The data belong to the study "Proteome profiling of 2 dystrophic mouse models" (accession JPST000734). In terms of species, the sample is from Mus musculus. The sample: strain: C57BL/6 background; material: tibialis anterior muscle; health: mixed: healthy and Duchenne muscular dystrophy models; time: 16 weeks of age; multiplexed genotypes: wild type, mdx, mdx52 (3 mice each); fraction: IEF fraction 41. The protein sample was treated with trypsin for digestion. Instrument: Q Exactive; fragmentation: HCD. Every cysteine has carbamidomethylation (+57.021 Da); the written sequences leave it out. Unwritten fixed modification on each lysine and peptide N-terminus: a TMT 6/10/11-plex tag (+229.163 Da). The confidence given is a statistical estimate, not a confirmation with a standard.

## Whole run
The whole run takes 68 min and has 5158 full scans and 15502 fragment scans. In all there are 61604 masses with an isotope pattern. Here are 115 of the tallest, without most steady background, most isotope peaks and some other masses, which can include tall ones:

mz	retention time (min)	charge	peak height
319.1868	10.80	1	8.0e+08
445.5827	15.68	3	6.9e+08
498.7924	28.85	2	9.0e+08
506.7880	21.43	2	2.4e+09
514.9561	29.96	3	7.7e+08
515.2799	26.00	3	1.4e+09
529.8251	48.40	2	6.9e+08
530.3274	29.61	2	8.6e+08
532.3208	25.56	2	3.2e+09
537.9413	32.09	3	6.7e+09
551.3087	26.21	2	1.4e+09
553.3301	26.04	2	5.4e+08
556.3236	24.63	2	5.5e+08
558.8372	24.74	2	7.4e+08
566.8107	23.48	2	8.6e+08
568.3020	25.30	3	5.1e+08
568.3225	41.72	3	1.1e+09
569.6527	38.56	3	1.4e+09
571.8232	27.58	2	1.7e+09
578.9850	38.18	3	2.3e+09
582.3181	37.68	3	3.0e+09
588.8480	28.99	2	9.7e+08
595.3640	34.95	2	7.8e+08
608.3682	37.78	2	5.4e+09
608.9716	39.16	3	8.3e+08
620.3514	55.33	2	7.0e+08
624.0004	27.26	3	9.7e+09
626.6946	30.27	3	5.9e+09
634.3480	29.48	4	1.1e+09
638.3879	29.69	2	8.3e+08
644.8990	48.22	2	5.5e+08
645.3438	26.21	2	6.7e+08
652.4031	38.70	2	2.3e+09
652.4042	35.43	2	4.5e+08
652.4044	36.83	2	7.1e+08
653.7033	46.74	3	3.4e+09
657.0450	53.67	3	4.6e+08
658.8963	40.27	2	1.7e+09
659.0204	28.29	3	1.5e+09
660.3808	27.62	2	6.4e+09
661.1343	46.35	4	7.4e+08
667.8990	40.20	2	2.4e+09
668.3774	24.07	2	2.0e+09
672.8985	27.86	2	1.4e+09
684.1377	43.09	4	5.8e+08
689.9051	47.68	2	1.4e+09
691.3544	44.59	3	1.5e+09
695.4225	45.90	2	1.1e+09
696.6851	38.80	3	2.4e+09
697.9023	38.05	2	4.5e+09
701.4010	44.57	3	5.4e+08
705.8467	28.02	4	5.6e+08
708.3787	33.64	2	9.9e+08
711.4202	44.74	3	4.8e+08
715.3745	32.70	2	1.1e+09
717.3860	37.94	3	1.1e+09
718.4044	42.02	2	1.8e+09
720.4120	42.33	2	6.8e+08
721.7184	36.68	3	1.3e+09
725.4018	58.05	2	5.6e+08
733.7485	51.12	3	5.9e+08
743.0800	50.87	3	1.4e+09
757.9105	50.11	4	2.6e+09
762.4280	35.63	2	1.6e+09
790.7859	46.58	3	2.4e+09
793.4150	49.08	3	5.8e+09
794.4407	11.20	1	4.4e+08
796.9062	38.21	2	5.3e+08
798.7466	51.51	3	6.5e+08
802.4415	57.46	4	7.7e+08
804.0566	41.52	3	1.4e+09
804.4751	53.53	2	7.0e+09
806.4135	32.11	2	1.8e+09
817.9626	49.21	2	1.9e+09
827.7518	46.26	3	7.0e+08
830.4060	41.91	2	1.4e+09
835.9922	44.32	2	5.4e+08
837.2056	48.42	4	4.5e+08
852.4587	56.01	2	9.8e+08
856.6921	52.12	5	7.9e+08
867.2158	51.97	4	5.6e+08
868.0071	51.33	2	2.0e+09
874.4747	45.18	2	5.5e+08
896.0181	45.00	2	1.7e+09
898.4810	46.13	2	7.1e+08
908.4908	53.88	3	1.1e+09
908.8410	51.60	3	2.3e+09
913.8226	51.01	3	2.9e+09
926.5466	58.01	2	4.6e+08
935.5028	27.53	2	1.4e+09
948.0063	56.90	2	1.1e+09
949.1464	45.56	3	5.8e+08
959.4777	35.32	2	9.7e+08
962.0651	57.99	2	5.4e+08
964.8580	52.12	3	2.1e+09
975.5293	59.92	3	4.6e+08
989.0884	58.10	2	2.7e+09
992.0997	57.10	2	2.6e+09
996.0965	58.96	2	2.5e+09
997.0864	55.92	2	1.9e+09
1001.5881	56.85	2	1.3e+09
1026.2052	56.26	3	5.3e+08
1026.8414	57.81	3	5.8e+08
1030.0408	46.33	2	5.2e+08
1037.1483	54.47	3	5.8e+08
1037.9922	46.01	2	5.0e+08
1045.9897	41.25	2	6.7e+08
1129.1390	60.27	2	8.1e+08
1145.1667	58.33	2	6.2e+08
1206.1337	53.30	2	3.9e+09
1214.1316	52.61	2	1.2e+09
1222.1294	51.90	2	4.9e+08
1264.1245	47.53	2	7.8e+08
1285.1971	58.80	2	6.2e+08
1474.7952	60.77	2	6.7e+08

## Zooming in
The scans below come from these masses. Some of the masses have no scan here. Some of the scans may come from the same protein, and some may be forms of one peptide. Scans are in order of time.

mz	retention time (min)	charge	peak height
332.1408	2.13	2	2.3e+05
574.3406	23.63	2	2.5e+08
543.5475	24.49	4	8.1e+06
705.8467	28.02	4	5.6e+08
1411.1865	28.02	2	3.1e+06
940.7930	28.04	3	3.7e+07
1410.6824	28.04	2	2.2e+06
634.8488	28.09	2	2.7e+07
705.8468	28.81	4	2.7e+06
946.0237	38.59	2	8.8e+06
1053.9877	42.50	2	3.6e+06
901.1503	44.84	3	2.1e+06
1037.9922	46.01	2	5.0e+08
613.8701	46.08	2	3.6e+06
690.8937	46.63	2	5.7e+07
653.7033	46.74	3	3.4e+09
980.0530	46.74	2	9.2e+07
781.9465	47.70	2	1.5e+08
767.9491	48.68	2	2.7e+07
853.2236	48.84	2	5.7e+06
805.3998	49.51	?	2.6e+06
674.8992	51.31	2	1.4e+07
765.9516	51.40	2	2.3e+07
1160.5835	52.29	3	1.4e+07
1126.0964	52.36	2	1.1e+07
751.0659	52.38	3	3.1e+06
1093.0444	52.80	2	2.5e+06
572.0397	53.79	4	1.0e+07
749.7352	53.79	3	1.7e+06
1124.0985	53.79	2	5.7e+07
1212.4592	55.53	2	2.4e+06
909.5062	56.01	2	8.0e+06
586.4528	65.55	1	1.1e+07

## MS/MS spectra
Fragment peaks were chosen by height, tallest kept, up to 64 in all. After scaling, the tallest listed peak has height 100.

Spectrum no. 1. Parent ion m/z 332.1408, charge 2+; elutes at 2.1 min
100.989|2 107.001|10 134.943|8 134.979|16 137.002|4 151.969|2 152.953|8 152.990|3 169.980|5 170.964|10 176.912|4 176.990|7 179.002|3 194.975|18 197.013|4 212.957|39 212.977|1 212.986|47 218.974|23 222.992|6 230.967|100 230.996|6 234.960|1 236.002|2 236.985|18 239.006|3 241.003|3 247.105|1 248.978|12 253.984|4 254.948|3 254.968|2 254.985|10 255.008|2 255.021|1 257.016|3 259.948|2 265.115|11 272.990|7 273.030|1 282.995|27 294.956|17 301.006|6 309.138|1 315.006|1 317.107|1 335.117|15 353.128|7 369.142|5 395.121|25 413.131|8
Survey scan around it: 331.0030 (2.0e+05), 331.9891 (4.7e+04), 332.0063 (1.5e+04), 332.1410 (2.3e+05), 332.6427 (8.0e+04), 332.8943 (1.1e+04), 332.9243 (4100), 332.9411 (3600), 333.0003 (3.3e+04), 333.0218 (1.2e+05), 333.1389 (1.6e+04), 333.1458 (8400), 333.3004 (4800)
Interpretation: no confident match

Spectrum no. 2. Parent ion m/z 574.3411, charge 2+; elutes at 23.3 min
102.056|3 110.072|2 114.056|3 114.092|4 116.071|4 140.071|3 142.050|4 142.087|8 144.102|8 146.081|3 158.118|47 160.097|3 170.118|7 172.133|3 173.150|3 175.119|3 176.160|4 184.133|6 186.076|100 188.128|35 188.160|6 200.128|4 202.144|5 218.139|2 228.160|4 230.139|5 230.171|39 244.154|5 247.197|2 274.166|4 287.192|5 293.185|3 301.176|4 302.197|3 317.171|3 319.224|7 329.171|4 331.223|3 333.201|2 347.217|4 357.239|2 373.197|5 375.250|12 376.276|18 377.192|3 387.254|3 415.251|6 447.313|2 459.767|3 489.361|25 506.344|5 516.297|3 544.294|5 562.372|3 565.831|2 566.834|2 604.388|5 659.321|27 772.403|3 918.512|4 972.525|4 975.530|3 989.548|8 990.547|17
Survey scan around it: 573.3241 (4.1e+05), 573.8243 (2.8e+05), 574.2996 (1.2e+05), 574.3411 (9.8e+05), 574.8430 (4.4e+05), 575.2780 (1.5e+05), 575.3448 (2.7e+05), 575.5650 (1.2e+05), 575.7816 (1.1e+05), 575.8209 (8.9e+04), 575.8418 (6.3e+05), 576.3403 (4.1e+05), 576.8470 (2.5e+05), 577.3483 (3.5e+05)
Interpretation: unidentified

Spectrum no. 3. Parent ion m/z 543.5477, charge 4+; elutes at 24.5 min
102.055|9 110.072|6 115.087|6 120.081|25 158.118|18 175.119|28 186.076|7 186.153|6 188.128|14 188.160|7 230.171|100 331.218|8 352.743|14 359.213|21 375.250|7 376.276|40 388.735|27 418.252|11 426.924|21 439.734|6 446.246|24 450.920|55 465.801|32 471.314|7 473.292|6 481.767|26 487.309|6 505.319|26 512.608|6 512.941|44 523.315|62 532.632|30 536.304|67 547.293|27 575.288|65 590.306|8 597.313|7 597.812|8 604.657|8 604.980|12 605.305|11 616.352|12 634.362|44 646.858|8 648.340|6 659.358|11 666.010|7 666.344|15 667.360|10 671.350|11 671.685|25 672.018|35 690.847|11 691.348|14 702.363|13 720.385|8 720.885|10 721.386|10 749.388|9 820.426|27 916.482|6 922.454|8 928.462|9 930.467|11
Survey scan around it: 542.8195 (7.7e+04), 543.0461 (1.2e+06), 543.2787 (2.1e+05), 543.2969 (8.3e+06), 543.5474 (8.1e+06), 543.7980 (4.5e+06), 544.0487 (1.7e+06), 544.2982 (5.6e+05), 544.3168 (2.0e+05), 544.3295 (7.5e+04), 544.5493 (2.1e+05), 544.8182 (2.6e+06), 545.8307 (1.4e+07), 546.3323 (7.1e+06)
Interpretation: ESEFRKDADEEK via the M+1 peak (99%)
Protein: CAP-Gly domain-containing linker protein 1 (Clip1, Q922J3)
Assigned peaks: 102.06 Imm-E; 120.08 Imm-F; 230.17 intact tag; 331.22 a1; 359.21 b1; 376.28 y1; 418.25 a2; 439.73 b5^2+; 446.25 b2; 450.92 b7^3+; 473.29 int. KD; 487.31 y2-18; 505.32 y2; 512.94 b9^3+; 532.63 y9^3+; 547.29 a3; 575.29 b3; 604.66 y11^3+; 616.35 y3-18; 634.36 y3; 646.86 y7^2+; 659.36 int. KDAD; 667.36 b7-17^2+; 749.39 y4; 820.43 y5

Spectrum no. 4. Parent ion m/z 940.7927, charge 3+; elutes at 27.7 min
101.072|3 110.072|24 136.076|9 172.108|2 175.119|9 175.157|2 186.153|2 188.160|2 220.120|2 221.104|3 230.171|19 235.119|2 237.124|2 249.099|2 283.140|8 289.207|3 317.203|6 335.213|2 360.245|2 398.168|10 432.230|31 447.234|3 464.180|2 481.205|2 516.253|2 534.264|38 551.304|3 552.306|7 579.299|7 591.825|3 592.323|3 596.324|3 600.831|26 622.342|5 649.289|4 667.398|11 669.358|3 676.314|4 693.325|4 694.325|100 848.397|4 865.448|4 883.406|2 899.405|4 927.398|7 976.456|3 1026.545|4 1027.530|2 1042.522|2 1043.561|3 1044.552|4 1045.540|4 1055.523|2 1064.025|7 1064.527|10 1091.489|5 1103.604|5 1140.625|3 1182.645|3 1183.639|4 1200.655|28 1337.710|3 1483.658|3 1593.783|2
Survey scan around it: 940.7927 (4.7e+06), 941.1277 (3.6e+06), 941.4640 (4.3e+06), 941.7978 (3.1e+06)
Interpretation: SDFDPGQDTYQHPPKDSSGQR (99%)
Protein: Aconitate hydratase, mitochondrial (Aco2, Q99KI0)
Assigned peaks: 101.07 Imm-Q; 110.07 Imm-H; 136.08 Imm-Y; 175.12 y1; 230.17 intact tag; 235.12 int. HP; 283.14 int. PGQ; 289.21 a1; 317.20 b1; 398.17 int. DPGQ; 432.23 b2; 447.23 y4; 516.25 y5-18; 534.26 y5; 551.30 a3; 552.31 y8^2+; 579.30 b3; 591.83 y9-18^2+; 592.32 y9-17^2+; 600.83 y9^2+; 649.29 y6; 667.40 int. PPKD; 669.36 y10^2+; 676.31 b4-18; 694.33 b4; 848.40 b6; 865.45 y13^2+; 899.41 b14-17^2+; 976.46 b7; 1055.52 y17-17^2+; 1064.03 y17^2+; 1064.53 y17^2+ iso1; 1091.49 b8; 1103.60 y8; 1182.65 y9-18; 1183.64 y9-17; 1200.66 y9; 1337.71 y10; 1483.66 b11

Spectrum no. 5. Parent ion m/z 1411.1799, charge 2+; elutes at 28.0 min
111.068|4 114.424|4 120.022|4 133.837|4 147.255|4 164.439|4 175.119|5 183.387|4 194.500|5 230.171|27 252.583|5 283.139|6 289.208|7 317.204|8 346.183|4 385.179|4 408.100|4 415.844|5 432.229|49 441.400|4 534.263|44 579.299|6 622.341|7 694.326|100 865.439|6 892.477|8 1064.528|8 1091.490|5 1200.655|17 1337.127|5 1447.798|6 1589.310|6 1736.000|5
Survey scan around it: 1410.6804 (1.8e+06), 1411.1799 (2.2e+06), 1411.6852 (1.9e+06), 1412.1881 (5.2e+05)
Compared with scan 4, this peptide measures about 0.99 Da heavier. Shared peaks include scan 4's b1, b2, b3, b4, b8, y1, y5 and y9. Moved by the same mass, divided by the ion's charge: scan 4's y17^2+ to 1064.53.
Interpretation: SDFDPGQDTYQ(deam)HPPKDSSGQR (60%); or SDFDPGQDTYQHPPKDSSGQR via the M+1 peak (15%); or SDFDPGQ(deam)DTYQHPPKDSSGQR (5%); or something else (20%)
The 1 Da shift has two readings: isotope or deamidation.
Protein: Aconitate hydratase, mitochondrial (Aco2, Q99KI0)
Assigned peaks (top candidate): 175.12 y1; 230.17 intact tag; 283.14 int. PGQ; 289.21 a1; 317.20 b1; 432.23 b2; 534.26 y5; 579.30 b3; 694.33 b4; 1064.53 y17^2+; 1091.49 b8; 1200.66 y9

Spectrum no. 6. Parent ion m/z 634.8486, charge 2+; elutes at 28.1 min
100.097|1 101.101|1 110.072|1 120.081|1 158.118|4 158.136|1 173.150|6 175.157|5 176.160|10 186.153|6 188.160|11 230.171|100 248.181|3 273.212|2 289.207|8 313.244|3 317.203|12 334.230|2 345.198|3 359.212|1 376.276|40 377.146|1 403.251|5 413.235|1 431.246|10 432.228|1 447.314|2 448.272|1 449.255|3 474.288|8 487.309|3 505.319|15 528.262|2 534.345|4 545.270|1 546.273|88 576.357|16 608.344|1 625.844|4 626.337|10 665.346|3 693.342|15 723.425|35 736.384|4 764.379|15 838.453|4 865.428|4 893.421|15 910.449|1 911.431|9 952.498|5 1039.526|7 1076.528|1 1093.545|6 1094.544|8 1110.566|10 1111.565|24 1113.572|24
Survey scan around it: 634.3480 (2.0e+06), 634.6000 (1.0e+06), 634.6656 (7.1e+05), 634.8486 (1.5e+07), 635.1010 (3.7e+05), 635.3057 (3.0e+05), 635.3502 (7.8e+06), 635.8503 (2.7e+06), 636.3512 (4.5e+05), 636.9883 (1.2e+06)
Interpretation: SNDFAEK (99%)
Protein: Lysocardiolipin acyltransferase 1 (Lclat1, Q3UN02)
Assigned peaks: 120.08 Imm-F; 230.17 intact tag; 289.21 a1; 317.20 b1; 376.28 y1; 377.15 int. NDF; 403.25 a2; 413.24 b2-18; 431.25 b2; 487.31 y2-18; 505.32 y2; 528.26 b3-18; 546.27 b3; 576.36 y3; 625.84 parent-18^2+; 626.34 parent-17^2+; 665.35 a4; 693.34 b4; 723.43 y4; 736.38 a5; 764.38 b5; 838.45 y5; 865.43 a6; 893.42 b6; 952.50 y6

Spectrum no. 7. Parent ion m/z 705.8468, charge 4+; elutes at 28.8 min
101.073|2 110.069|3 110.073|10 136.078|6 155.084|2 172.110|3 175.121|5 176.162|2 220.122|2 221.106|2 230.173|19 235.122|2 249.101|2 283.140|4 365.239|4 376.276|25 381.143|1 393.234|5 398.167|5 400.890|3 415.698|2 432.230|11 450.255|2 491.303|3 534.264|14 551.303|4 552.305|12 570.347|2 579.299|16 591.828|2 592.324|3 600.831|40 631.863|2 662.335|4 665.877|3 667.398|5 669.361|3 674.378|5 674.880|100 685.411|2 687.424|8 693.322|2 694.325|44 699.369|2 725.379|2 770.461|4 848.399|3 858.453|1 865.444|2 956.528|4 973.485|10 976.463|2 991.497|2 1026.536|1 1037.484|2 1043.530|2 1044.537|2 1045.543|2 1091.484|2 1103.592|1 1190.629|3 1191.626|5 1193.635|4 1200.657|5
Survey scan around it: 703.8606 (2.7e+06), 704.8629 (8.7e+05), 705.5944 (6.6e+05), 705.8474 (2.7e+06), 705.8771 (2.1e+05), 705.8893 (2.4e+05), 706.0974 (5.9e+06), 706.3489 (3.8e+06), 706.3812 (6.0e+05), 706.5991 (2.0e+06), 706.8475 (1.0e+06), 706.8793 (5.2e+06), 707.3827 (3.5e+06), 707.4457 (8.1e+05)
The same neutral mass as scan 4, in a different charge state. Recurring here: scan 4's y1, y5, y8, y8^2+, y9, y9^2+, y10^2+ and y13^2+.
Interpretation: SDFDPGQDTYQHPPKDSSGQR (99%)
Protein: Aconitate hydratase, mitochondrial (Aco2, Q99KI0)
Assigned peaks: 110.07 Imm-H; 136.08 Imm-Y; 155.08 int. PG; 175.12 y1; 230.17 intact tag; 283.14 int. PGQ; 398.17 int. DPGQ; 400.89 y9^3+; 432.23 b2; 534.26 y5; 551.30 a3; 552.31 y8^2+; 570.35 int. PKD; 579.30 b3; 591.83 y9-18^2+; 592.32 y9-17^2+; 600.83 y9^2+; 667.40 int. PPKD; 669.36 y10^2+; 694.33 b4; 848.40 b6; 865.44 y13^2+; 976.46 b7; 1091.48 b8; 1103.59 y8; 1200.66 y9

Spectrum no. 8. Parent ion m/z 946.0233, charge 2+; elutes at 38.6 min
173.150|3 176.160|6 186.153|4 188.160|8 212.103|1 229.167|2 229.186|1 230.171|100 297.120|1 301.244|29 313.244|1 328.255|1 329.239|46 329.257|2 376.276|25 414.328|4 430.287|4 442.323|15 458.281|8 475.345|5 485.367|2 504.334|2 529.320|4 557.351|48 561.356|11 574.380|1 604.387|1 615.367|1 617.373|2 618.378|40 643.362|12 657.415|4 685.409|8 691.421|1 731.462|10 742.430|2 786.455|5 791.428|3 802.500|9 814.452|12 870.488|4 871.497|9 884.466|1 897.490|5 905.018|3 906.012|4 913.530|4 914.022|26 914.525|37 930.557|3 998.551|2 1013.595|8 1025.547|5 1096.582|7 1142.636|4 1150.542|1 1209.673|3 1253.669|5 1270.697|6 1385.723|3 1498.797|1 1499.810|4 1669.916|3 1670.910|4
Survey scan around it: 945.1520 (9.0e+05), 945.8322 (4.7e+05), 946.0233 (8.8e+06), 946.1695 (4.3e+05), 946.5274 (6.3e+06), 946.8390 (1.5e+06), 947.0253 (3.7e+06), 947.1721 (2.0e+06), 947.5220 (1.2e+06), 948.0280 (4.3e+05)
Interpretation: VIDQEM(ox)QAIGGQK (99%)
Protein: Probable proline--tRNA ligase, mitochondrial (Pars2, Q8CFI5)
Assigned peaks: 230.17 intact tag; 301.24 a1; 329.24 b1; 376.28 y1; 414.33 a2; 442.32 b2; 504.33 y2; 557.35 b3; 561.36 y3; 618.38 y4; 657.42 a4; 685.41 b4; 731.46 y5; 786.46 a5; 802.50 y6; 814.45 b5; 897.49 b6-64; 913.53 y7-17; 914.02 parent-64^2+; 914.53 parent-64^2+ iso1; 930.56 y7; 1013.60 y8-64; 1025.55 b7-64; 1096.58 b8-64; 1142.64 y9-64; 1209.67 b9-64; 1270.70 y10-64; 1385.72 y11-64

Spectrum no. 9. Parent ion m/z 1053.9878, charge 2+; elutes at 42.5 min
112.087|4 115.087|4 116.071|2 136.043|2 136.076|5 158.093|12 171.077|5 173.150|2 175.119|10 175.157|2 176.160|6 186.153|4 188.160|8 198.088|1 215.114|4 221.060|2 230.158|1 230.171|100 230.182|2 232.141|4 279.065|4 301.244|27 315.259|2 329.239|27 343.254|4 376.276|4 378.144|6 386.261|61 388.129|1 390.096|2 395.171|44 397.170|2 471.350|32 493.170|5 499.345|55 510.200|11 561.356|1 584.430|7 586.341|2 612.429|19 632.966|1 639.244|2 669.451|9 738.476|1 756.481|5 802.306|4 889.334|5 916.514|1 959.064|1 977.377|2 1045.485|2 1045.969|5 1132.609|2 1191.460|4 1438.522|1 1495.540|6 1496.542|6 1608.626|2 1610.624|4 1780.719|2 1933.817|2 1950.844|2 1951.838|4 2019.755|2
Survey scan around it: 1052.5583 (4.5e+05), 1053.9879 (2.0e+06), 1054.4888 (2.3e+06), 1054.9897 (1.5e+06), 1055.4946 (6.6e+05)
Interpretation: VGLIGSCTNSSYEDM(diox)GR (90%)
Protein: Aconitate hydratase, mitochondrial (Aco2, Q99KI0)
Assigned peaks: 112.09 Imm-R-17; 136.08 Imm-Y; 158.09 y1-17; 175.12 y1; 215.11 y2-17; 221.06 int. M(diox)G; 230.17 intact tag; 232.14 y2; 279.07 int. DM(diox); 301.24 a1; 329.24 b1; 378.14 y3-17; 386.26 b2; 395.17 y3; 471.35 a3; 493.17 y4-17; 499.35 b3; 510.20 y4; 584.43 a4; 612.43 b4; 639.24 y5; 669.45 b5; 738.48 b6-18; 756.48 b6; 802.31 y6; 889.33 y7; 916.51 b7; 1191.46 y10; 1438.52 y12; 1495.54 y13; 1496.54 y13 iso1; 1608.63 y14

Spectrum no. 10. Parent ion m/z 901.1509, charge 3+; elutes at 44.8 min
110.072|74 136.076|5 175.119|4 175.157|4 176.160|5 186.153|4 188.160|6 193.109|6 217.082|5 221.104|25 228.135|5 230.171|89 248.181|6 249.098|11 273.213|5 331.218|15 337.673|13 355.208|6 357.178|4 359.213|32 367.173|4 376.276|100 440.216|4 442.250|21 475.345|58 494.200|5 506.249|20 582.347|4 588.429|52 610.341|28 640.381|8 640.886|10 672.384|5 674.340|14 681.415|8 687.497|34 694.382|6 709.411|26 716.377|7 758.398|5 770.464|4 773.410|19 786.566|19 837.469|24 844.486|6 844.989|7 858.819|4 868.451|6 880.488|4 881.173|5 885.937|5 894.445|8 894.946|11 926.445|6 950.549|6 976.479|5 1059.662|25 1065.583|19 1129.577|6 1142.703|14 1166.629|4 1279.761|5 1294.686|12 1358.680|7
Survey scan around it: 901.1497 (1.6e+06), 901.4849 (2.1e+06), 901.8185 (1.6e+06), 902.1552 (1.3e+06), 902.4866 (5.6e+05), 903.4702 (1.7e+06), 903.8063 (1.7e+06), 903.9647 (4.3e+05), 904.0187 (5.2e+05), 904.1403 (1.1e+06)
Interpretation: EM(ox)PAVQLDTQHM(ox)GTDVVIVK (99%)
Protein: SPRY domain-containing protein 7 (Spryd7, Q3TFQ1)
Assigned peaks: 110.07 Imm-H; 217.08 int. DT; 228.14 int. VQ; 230.17 intact tag; 331.22 a1; 357.18 int. QLD; 359.21 b1; 367.17 int. TQH; 376.28 y1; 442.25 b2-64; 475.35 y2; 506.25 b2; 588.43 y3; 610.34 b4-64; 640.38 y10-64^2+; 640.89 y10-64^2+ iso1; 672.38 y10^2+; 674.34 b4; 687.50 y4; 709.41 b5-64; 773.41 b5; 786.57 y5; 837.47 b6-64; 950.55 b7-64; 1059.66 y8; 1065.58 b8-64; 1129.58 b8; 1142.70 y9-64; 1166.63 b9-64; 1279.76 y10-64; 1294.69 b10-64; 1358.68 b10

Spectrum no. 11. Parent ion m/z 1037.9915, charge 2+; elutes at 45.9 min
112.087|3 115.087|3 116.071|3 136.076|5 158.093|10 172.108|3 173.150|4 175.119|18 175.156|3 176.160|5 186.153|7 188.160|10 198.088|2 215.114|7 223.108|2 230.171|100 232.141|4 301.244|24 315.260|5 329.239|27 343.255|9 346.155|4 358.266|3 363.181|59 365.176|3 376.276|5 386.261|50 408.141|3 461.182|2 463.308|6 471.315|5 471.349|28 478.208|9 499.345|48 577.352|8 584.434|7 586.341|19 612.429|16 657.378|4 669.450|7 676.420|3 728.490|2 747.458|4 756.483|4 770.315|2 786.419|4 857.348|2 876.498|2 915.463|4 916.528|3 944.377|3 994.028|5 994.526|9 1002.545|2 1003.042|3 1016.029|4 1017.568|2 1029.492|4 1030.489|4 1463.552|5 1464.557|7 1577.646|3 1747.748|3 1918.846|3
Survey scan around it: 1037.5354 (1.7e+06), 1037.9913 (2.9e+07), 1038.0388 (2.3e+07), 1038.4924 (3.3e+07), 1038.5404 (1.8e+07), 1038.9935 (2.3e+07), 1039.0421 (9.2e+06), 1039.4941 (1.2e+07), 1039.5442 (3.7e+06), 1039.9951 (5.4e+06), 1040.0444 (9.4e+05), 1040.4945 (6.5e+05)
Relative to scan 9, the neutral mass is about 31.99 Da lighter. Shared peaks include scan 9's b1, b2, b3, b4, b5, b6, y1 and y2. Moved by the same mass: scan 9's y3 to 363.18, y4 to 478.21, y6 to 770.32, y7 to 857.35, y13 to 1463.55.
Interpretation: VGLIGSCTNSSYEDMGR (99%)
Protein: Aconitate hydratase, mitochondrial (Aco2, Q99KI0)
Assigned peaks: 112.09 Imm-R-17; 136.08 Imm-Y; 158.09 y1-17; 175.12 y1; 215.11 y2-17; 230.17 intact tag; 232.14 y2; 301.24 a1; 329.24 b1; 346.16 y3-17; 358.27 a2; 363.18 y3; 386.26 b2; 408.14 int. YED; 461.18 y4-17; 471.35 a3; 478.21 y4; 499.35 b3; 584.43 a4; 612.43 b4; 669.45 b5; 728.49 a6; 756.48 b6; 770.32 y6; 857.35 y7; 944.38 y8; 1017.57 b8; 1463.55 y13; 1464.56 y13 iso1

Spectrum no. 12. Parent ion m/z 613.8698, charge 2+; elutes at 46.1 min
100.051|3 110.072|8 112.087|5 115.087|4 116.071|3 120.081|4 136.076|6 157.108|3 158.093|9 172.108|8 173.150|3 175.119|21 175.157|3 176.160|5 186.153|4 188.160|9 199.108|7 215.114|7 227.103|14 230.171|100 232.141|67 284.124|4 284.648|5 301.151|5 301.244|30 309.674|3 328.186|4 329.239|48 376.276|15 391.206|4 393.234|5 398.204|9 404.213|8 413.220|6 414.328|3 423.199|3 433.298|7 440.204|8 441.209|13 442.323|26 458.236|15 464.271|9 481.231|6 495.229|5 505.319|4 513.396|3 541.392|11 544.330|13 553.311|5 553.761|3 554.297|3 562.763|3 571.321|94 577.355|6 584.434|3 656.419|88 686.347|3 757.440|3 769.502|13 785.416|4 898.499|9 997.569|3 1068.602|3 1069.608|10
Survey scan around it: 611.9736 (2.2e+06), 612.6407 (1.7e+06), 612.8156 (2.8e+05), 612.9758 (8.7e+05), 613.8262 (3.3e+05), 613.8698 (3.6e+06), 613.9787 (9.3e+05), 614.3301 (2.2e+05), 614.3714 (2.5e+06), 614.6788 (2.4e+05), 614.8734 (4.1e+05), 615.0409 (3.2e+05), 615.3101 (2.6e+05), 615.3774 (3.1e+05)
Interpretation: VIVDIPEGR (99%)
Protein: SH3 domain-containing protein 19 (Sh3d19, Q91X43)
Assigned peaks: 112.09 Imm-R-17; 157.11 y1-18; 158.09 y1-17; 175.12 y1; 199.11 int. PE-28; 215.11 y2-17; 227.10 int. PE; 230.17 intact tag; 232.14 y2; 284.12 int. PEG; 301.24 a1; 328.19 int. IVD; 329.24 b1; 414.33 a2; 441.21 y4-17; 442.32 b2; 458.24 y4; 513.40 a3; 541.39 b3; 553.31 y5-18; 554.30 y5-17; 571.32 y5; 656.42 b4; 686.35 y6; 769.50 b5; 785.42 y7; 898.50 y8

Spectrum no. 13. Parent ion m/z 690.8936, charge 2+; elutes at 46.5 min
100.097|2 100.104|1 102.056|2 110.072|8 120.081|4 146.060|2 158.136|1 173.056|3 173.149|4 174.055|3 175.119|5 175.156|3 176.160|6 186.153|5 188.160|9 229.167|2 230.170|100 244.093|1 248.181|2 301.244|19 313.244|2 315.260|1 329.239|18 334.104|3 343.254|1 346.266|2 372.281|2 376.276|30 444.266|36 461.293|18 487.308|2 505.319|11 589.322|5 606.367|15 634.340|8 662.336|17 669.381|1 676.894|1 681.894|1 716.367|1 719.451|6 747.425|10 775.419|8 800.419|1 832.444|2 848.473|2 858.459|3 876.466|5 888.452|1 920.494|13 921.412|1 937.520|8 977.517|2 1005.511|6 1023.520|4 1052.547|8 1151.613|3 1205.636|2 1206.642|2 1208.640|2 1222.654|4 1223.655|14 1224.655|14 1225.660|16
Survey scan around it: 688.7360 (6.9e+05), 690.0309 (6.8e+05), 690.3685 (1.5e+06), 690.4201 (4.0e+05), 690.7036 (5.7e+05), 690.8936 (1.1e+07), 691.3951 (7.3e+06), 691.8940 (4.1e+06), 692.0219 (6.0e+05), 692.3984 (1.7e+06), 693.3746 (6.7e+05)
Interpretation: VDW(diox)LTEK (90%)
Protein: Eukaryotic initiation factor 4A-I (Eif4a1, P60843) (or a close relative)
Assigned peaks: 102.06 Imm-E; 230.17 intact tag; 301.24 a1; 329.24 b1; 334.10 int. DW(diox); 376.28 y1; 444.27 b2; 487.31 y2-18; 505.32 y2; 606.37 y3; 634.34 a3; 662.34 b3; 681.89 parent-18^2+; 719.45 y4; 747.43 a4; 775.42 b4; 848.47 a5; 858.46 b5-18; 876.47 b5; 920.49 y5-17; 937.52 y5; 977.52 a6; 1005.51 b6; 1052.55 y6

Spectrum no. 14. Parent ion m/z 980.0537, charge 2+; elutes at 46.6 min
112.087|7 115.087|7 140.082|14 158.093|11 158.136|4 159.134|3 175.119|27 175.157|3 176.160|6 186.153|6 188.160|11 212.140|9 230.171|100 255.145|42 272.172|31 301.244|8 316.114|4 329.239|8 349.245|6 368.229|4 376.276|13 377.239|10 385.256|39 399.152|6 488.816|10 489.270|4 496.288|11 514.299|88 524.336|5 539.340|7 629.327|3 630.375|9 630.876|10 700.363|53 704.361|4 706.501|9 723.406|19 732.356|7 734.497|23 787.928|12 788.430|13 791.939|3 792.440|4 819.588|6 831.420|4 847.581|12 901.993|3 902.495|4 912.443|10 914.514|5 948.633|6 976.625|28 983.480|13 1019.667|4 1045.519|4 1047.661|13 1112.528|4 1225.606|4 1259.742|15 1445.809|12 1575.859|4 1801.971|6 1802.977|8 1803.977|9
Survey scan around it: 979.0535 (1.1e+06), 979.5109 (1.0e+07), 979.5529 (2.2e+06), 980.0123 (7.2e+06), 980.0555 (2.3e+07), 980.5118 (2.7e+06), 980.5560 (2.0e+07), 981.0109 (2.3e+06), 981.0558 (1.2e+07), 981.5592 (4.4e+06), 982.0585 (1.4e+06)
Interpretation: FKLEAPDADELPR (99%)
Protein: Aconitate hydratase, mitochondrial (Aco2, Q99KI0)
Assigned peaks: 112.09 Imm-R-17; 158.09 y1-17; 175.12 y1; 230.17 intact tag; 255.15 y2-17; 272.17 y2; 316.11 int. ADE; 349.25 a1; 368.23 y3-17; 377.24 b1; 385.26 y3; 399.15 int. PDAD; 496.29 y4-18; 514.30 y4; 629.33 y5; 630.38 b7^2+; 630.88 b7^2+ iso1; 700.36 y6; 706.50 a2; 723.41 b9^2+; 734.50 b2; 787.93 b10^2+; 788.43 b10^2+ iso1; 791.94 y12^2+; 792.44 y12^2+ iso1; 819.59 a3; 847.58 b3; 912.44 y8; 948.63 a4; 976.63 b4; 983.48 y9; 1019.67 a5; 1047.66 b5; 1112.53 y10; 1225.61 y11; 1259.74 b7; 1445.81 b9

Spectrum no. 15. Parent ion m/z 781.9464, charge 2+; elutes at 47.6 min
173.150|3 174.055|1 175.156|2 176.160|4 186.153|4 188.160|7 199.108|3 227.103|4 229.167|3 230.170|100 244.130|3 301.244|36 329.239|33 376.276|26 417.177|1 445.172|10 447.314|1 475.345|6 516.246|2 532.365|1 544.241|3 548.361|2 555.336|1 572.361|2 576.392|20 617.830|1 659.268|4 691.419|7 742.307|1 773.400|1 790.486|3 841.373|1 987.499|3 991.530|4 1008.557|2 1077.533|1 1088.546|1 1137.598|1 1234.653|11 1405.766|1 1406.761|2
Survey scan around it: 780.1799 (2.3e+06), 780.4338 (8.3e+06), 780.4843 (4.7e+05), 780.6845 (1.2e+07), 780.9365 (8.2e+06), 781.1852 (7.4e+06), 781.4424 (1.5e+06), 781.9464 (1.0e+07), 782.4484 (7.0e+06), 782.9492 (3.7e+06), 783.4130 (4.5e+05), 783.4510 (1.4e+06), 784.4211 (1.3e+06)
Interpretation: VPEW(diox)VDTVK (90%)
Protein: Small ribosomal subunit protein eS19 (Rps19, Q9CZX8)
Assigned peaks: 199.11 int. PE-28; 227.10 int. PE; 230.17 intact tag; 301.24 a1; 329.24 b1; 376.28 y1; 445.17 int. PEW(diox); 475.35 y2; 544.24 int. PEW(diox)V; 555.34 b3; 576.39 y3; 617.83 y8^2+; 659.27 int. PEW(diox)VD; 691.42 y4; 773.40 b4; 790.49 y5; 987.50 b6; 991.53 y6-17; 1008.56 y6; 1088.55 b7; 1137.60 y7; 1234.65 y8

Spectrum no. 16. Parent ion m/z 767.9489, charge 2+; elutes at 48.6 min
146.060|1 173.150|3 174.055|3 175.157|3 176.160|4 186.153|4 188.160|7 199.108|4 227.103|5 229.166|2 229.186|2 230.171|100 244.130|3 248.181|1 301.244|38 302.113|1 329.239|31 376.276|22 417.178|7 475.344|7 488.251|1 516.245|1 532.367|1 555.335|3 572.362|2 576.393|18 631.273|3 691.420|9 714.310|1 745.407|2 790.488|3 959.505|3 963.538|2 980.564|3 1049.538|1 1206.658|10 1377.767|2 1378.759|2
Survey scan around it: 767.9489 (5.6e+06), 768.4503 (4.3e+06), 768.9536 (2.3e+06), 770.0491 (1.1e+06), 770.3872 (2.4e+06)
Compared with scan 15, the neutral mass is about 28.00 Da lighter. Shared peaks include that scan's b1, b3, y1, y2, y3, y4 and y5. Shifted by that mass: that scan's b4 to 745.41, b6 to 959.51, y6 to 980.56, y8 to 1206.66.
Interpretation: VPEW(kyn)VDTVK (90%)
Protein: Small ribosomal subunit protein eS19 (Rps19, Q9CZX8)
Assigned peaks: 199.11 int. PE-28; 227.10 int. PE; 230.17 intact tag; 301.24 a1; 329.24 b1; 376.28 y1; 417.18 int. PEW(kyn); 475.34 y2; 516.25 int. PEW(kyn)V; 555.34 b3; 576.39 y3; 631.27 int. PEW(kyn)VD; 691.42 y4; 745.41 b4; 790.49 y5; 959.51 b6; 963.54 y6-17; 980.56 y6; 1206.66 y8

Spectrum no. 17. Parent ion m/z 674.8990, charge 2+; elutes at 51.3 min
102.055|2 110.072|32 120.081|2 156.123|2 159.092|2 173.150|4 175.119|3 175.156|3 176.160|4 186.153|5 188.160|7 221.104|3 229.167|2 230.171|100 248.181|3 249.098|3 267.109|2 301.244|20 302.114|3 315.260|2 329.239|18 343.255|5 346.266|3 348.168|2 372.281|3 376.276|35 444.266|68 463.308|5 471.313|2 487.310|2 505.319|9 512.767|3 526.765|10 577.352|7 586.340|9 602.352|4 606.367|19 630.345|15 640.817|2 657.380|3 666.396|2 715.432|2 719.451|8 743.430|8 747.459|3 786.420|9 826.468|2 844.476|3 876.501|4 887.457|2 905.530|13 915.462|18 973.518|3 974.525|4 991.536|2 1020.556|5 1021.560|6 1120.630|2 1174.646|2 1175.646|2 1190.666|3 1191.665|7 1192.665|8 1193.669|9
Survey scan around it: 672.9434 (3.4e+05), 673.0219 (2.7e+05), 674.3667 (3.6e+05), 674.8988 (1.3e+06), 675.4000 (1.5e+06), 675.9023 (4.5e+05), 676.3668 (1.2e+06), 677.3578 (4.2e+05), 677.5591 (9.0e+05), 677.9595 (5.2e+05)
Relative to scan 13, this peptide measures about 31.99 Da lighter. The peaks in common include that scan's b1, b2, y1, y2, y3 and y4. Moved by the same mass: scan 13's b3 to 630.35, b4 to 743.43, b5 to 844.48, b6 to 973.52, y5 to 905.53.
Interpretation: VDWLTEK (99%)
Protein: Eukaryotic initiation factor 4A-I (Eif4a1, P60843) (or a close relative)
Assigned peaks: 102.06 Imm-E; 159.09 Imm-W; 230.17 intact tag; 301.24 a1; 302.11 int. DW; 329.24 b1; 376.28 y1; 444.27 b2; 487.31 y2-18; 505.32 y2; 602.35 a3; 606.37 y3; 630.35 b3; 715.43 a4; 719.45 y4; 743.43 b4; 826.47 b5-18; 844.48 b5; 905.53 y5; 973.52 b6; 1020.56 y6; 1021.56 y6 iso1

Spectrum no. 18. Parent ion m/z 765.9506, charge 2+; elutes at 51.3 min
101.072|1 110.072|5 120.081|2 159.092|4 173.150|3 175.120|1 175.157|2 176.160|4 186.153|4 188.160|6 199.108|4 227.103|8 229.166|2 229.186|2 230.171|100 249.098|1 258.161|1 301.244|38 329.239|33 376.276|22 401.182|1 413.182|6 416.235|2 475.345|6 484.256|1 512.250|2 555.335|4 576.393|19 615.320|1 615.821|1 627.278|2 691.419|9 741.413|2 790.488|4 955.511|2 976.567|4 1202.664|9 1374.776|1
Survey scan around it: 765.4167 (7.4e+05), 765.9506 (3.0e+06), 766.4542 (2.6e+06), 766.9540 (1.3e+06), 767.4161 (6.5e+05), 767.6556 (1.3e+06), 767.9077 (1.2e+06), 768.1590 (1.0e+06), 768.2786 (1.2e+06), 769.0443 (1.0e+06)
Compared with scan 16, the neutral mass is about 4.00 Da lighter. The peaks in common include scan 16's b1, b3, y1, y2, y3, y4 and y5. Shifted by that mass: scan 16's b4 to 741.41, b6 to 955.51, y6 to 976.57, y8 to 1202.66.
Interpretation: VPEWVDTVK (99%)
Protein: Small ribosomal subunit protein eS19 (Rps19, Q9CZX8)
Assigned peaks: 159.09 Imm-W; 199.11 int. PE-28; 227.10 int. PE; 230.17 intact tag; 301.24 a1; 329.24 b1; 376.28 y1; 401.18 int. WVD; 413.18 int. PEW; 475.35 y2; 512.25 int. PEWV; 555.34 b3; 576.39 y3; 627.28 int. PEWVD; 691.42 y4; 741.41 b4; 790.49 y5; 955.51 b6; 976.57 y6; 1202.66 y8

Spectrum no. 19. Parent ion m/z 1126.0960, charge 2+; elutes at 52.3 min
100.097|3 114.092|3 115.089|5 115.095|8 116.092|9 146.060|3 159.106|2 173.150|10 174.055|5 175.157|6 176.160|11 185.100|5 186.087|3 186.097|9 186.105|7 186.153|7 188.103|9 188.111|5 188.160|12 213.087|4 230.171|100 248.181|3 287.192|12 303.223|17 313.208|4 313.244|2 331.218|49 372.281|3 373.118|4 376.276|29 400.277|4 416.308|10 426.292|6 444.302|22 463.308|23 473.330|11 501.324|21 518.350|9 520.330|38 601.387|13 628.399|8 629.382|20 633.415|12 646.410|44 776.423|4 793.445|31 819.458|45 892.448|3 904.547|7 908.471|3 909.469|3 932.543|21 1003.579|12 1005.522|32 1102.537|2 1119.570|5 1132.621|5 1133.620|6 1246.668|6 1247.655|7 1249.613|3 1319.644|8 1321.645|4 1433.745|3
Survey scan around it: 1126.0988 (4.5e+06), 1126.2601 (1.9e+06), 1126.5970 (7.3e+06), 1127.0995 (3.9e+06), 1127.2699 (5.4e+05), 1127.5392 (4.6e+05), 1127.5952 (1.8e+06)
Interpretation: TLGQW(kyn)IAENPDCLGSK (90%)
Protein: Mannose-6-phosphate isomerase (Mpi, Q924M7)
Assigned peaks: 186.09 int. GQ; 213.09 int. PD; 230.17 intact tag; 303.22 a1; 331.22 b1; 373.12 int. PDC; 376.28 y1; 416.31 a2; 426.29 b2-18; 444.30 b2; 463.31 y2; 473.33 a3; 501.32 b3; 520.33 y3; 601.39 a4; 629.38 b4; 633.42 y4; 776.42 y5-17; 793.45 y5; 819.46 b5; 904.55 a6; 908.47 y6; 909.47 y6 iso1; 932.54 b6; 1003.58 b7; 1005.52 y7; 1102.54 y8-17; 1119.57 y8; 1132.62 b8; 1133.62 b8 iso1; 1246.67 b9; 1319.64 y10

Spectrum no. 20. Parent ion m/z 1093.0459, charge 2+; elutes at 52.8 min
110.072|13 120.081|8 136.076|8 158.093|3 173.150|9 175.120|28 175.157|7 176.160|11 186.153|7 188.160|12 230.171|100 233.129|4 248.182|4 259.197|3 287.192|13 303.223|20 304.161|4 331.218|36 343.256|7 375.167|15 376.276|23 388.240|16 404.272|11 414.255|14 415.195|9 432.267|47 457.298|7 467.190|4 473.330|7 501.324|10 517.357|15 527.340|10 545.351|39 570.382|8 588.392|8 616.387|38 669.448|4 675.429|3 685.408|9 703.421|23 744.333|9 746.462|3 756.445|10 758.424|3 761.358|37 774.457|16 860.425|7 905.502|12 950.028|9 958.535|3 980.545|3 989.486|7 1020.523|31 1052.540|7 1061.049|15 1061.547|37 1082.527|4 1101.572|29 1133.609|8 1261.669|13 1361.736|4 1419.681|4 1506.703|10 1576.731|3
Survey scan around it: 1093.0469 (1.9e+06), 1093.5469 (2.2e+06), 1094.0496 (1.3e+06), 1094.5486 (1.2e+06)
Interpretation: TTLASAMDIQVPYNM(ox)ER (99%)
Protein: Threonine synthase-like 2 (Thnsl2, Q80W22)
Assigned peaks: 136.08 Imm-Y; 158.09 y1-17; 175.12 y1; 230.17 intact tag; 303.22 a1; 304.16 y2; 331.22 b1; 375.17 int. PYN; 404.27 a2; 414.26 b2-18; 432.27 b2; 517.36 a3; 527.34 b3-18; 545.35 b3; 588.39 a4; 616.39 b4; 675.43 a5; 685.41 b5-18; 703.42 b5; 746.46 a6; 756.45 b6-18; 761.36 y6-64; 774.46 b6; 860.43 y7-64; 905.50 b7; 1020.52 b8; 1061.05 parent-64^2+; 1101.57 y9-64; 1133.61 b9; 1261.67 b10

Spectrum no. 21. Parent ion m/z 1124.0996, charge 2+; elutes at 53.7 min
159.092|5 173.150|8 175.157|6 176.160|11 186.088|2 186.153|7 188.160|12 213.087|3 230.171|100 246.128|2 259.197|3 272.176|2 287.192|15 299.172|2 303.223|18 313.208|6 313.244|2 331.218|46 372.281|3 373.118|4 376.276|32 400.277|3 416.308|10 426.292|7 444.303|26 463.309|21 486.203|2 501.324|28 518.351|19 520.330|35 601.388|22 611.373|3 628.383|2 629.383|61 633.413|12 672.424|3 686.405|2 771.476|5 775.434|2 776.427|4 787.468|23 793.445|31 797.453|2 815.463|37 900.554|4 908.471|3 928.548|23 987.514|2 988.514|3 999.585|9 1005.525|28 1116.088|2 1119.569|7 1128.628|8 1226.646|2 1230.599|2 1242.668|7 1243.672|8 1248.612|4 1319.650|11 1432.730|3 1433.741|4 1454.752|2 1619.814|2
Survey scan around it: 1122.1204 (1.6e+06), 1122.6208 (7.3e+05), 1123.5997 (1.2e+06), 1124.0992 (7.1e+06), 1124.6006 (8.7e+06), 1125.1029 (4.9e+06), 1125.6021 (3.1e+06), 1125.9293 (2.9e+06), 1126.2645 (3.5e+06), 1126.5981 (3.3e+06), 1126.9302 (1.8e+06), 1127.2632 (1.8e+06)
Against scan 19, this peptide measures about 3.99 Da lighter. Shared peaks include that scan's y2, y3, y4, y5, y6, y7, y8 and y10. Shifted by that mass: that scan's b5 to 815.46, b6 to 928.55, b7 to 999.59, b8 to 1128.63, b9 to 1242.67.
Interpretation: TLGQWIAENPDCLGSK (99%)
Protein: Mannose-6-phosphate isomerase (Mpi, Q924M7)
Assigned peaks: 159.09 Imm-W; 186.09 int. GQ; 213.09 int. PD; 230.17 intact tag; 299.17 int. LGQ; 303.22 a1; 331.22 b1; 373.12 int. PDC; 376.28 y1; 416.31 a2; 426.29 b2-18; 444.30 b2; 463.31 y2; 486.20 int. PDCL; 501.32 b3; 520.33 y3; 601.39 a4; 611.37 b4-18; 629.38 b4; 633.41 y4; 775.43 y5-18; 787.47 a5; 793.45 y5; 797.45 b5-18; 815.46 b5; 900.55 a6; 908.47 y6; 928.55 b6; 987.51 y7-18; 988.51 y7-18 iso1; 999.59 b7; 1005.53 y7; 1119.57 y8; 1128.63 b8; 1230.60 y9-18; 1242.67 b9; 1243.67 b9 iso1; 1248.61 y9; 1319.65 y10; 1432.73 y11; 1433.74 y11 iso1; 1454.75 b11

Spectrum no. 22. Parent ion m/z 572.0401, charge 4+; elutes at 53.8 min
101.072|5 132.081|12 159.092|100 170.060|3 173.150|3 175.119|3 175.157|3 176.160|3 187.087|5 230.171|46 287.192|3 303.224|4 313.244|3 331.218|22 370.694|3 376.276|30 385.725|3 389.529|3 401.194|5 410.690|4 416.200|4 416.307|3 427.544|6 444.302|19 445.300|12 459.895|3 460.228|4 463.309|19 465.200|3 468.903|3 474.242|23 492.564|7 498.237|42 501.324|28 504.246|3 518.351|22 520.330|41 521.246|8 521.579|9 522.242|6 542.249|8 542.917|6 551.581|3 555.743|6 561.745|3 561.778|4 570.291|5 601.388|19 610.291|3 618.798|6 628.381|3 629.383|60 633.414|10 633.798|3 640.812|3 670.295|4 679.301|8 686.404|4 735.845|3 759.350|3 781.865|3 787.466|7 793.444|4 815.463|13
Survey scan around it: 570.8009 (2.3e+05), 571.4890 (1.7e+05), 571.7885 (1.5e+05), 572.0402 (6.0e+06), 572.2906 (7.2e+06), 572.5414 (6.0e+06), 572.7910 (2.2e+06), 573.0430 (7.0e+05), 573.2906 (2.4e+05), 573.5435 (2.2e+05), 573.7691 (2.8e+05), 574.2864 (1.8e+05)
Relative to scan 21, the neutral mass is about 37.95 Da heavier. Recurring here: that scan's b3, b4, b5, y1, y2, y3, y4 and y5.
Interpretation: TLGQWIAENPDCLGSK plus a calcium ion in place of two protons (+37.947 Da), site not determined (90%)
Protein: Mannose-6-phosphate isomerase (Mpi, Q924M7)
Assigned peaks: 101.07 Imm-Q; 159.09 Imm-W; 230.17 intact tag; 303.22 a1; 331.22 b1; 376.28 y1; 416.31 a2; 444.30 b2; 445.30 y2-18; 463.31 y2; 465.20 y6-17^2+; 501.32 b3; 520.33 y3; 522.24 y7^2+; 601.39 a4; 629.38 b4; 633.41 y4; 670.30 y10-18^2+; 679.30 y10^2+; 735.85 y11^2+; 787.47 a5; 793.44 y5; 815.46 b5

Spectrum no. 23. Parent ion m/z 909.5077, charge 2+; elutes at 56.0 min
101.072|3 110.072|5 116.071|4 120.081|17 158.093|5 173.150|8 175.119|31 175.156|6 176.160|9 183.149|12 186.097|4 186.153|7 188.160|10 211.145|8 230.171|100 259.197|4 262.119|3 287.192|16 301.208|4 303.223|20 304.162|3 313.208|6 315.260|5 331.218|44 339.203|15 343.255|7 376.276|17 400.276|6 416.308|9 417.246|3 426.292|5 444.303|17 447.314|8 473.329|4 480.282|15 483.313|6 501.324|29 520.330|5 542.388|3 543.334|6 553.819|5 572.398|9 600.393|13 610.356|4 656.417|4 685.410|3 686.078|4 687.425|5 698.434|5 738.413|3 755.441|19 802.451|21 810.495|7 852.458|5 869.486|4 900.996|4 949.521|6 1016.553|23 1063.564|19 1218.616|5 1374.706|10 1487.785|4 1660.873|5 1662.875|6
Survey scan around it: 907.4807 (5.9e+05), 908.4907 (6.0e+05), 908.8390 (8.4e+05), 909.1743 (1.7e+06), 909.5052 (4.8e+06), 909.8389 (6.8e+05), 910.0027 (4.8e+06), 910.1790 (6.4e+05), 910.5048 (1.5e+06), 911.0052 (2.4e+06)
Interpretation: TIGVSN(deam)FNPLQIER (99%)
Protein: Aldo-keto reductase family 1 member B1 (Akr1b1, P45376)
Assigned peaks: 101.07 Imm-Q; 120.08 Imm-F; 158.09 y1-17; 175.12 y1; 183.15 int. PL-28; 211.15 int. PL; 230.17 intact tag; 262.12 int. FN; 303.22 a1; 304.16 y2; 331.22 b1; 339.20 int. PLQ; 416.31 a2; 417.25 y3; 426.29 b2-18; 444.30 b2; 473.33 a3; 483.31 b3-18; 501.32 b3; 572.40 a4; 600.39 b4; 687.43 b5; 738.41 y6-17; 755.44 y6; 802.45 b6; 852.46 y7-17; 869.49 y7; 901.00 parent-17^2+; 949.52 b7; 1016.55 y8; 1063.56 b8; 1218.62 y10; 1374.71 y12; 1487.79 y13

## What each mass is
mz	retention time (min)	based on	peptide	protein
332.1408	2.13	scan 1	not assigned	-
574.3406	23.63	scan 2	not assigned	-
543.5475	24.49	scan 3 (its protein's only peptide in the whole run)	ESEFRKDADEEK via the M+1 peak	Clip1 (rests on one peptide)
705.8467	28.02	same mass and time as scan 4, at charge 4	SDFDPGQDTYQHPPKDSSGQR	Aco2
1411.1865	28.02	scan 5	SDFDPGQDTYQ(deam)HPPKDSSGQR (uncertain)	Aco2
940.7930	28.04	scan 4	SDFDPGQDTYQHPPKDSSGQR	Aco2
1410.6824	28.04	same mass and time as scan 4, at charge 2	SDFDPGQDTYQHPPKDSSGQR	Aco2
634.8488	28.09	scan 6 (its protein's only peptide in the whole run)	SNDFAEK	Lclat1 (rests on one peptide)
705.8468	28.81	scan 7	SDFDPGQDTYQHPPKDSSGQR	Aco2
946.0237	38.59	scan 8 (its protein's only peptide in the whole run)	VIDQEM(ox)QAIGGQK	Pars2 (rests on one peptide)
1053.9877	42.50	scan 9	VGLIGSCTNSSYEDM(diox)GR	Aco2
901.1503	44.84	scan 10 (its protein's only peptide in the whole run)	EM(ox)PAVQLDTQHM(ox)GTDVVIVK	Spryd7 (rests on one peptide)
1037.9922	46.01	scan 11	VGLIGSCTNSSYEDMGR	Aco2
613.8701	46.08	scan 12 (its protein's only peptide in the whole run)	VIVDIPEGR	Sh3d19 (rests on one peptide)
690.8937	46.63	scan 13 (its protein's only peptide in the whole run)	VDW(diox)LTEK	Eif4a1 (or a close relative) (rests on one peptide)
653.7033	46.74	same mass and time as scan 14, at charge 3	FKLEAPDADELPR	Aco2
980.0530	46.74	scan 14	FKLEAPDADELPR	Aco2
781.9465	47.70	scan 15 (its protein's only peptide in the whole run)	VPEW(diox)VDTVK	Rps19 (rests on one peptide)
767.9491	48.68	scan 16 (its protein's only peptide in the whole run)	VPEW(kyn)VDTVK	Rps19 (rests on one peptide)
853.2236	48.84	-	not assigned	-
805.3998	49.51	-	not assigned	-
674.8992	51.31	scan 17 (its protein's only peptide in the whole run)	VDWLTEK	Eif4a1 (or a close relative) (rests on one peptide)
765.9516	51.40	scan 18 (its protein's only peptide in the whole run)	VPEWVDTVK	Rps19 (rests on one peptide)
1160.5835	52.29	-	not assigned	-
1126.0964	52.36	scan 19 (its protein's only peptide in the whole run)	TLGQW(kyn)IAENPDCLGSK	Mpi (rests on one peptide)
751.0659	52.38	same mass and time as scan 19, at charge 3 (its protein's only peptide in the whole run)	TLGQW(kyn)IAENPDCLGSK	Mpi (rests on one peptide)
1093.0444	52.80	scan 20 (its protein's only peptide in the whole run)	TTLASAMDIQVPYNM(ox)ER	Thnsl2 (rests on one peptide)
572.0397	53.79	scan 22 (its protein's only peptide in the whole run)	TLGQWIAENPDCLGSK with a calcium ion in place of two protons (+37.947 Da) (unlocalised)	Mpi (rests on one peptide)
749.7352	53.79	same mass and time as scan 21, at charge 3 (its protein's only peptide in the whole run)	TLGQWIAENPDCLGSK	Mpi (rests on one peptide)
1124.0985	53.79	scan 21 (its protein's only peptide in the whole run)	TLGQWIAENPDCLGSK	Mpi (rests on one peptide)
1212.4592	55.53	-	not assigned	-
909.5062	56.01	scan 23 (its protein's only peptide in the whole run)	TIGVSN(deam)FNPLQIER	Akr1b1 (rests on one peptide)
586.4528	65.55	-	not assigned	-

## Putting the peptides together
- Scans 4, 5, 7, 9, 11 and 14: 3 peptides of Aconitate hydratase, mitochondrial (Aco2, Q99KI0). These scans cover residues 379-395 and 522-555 of its 780 residues.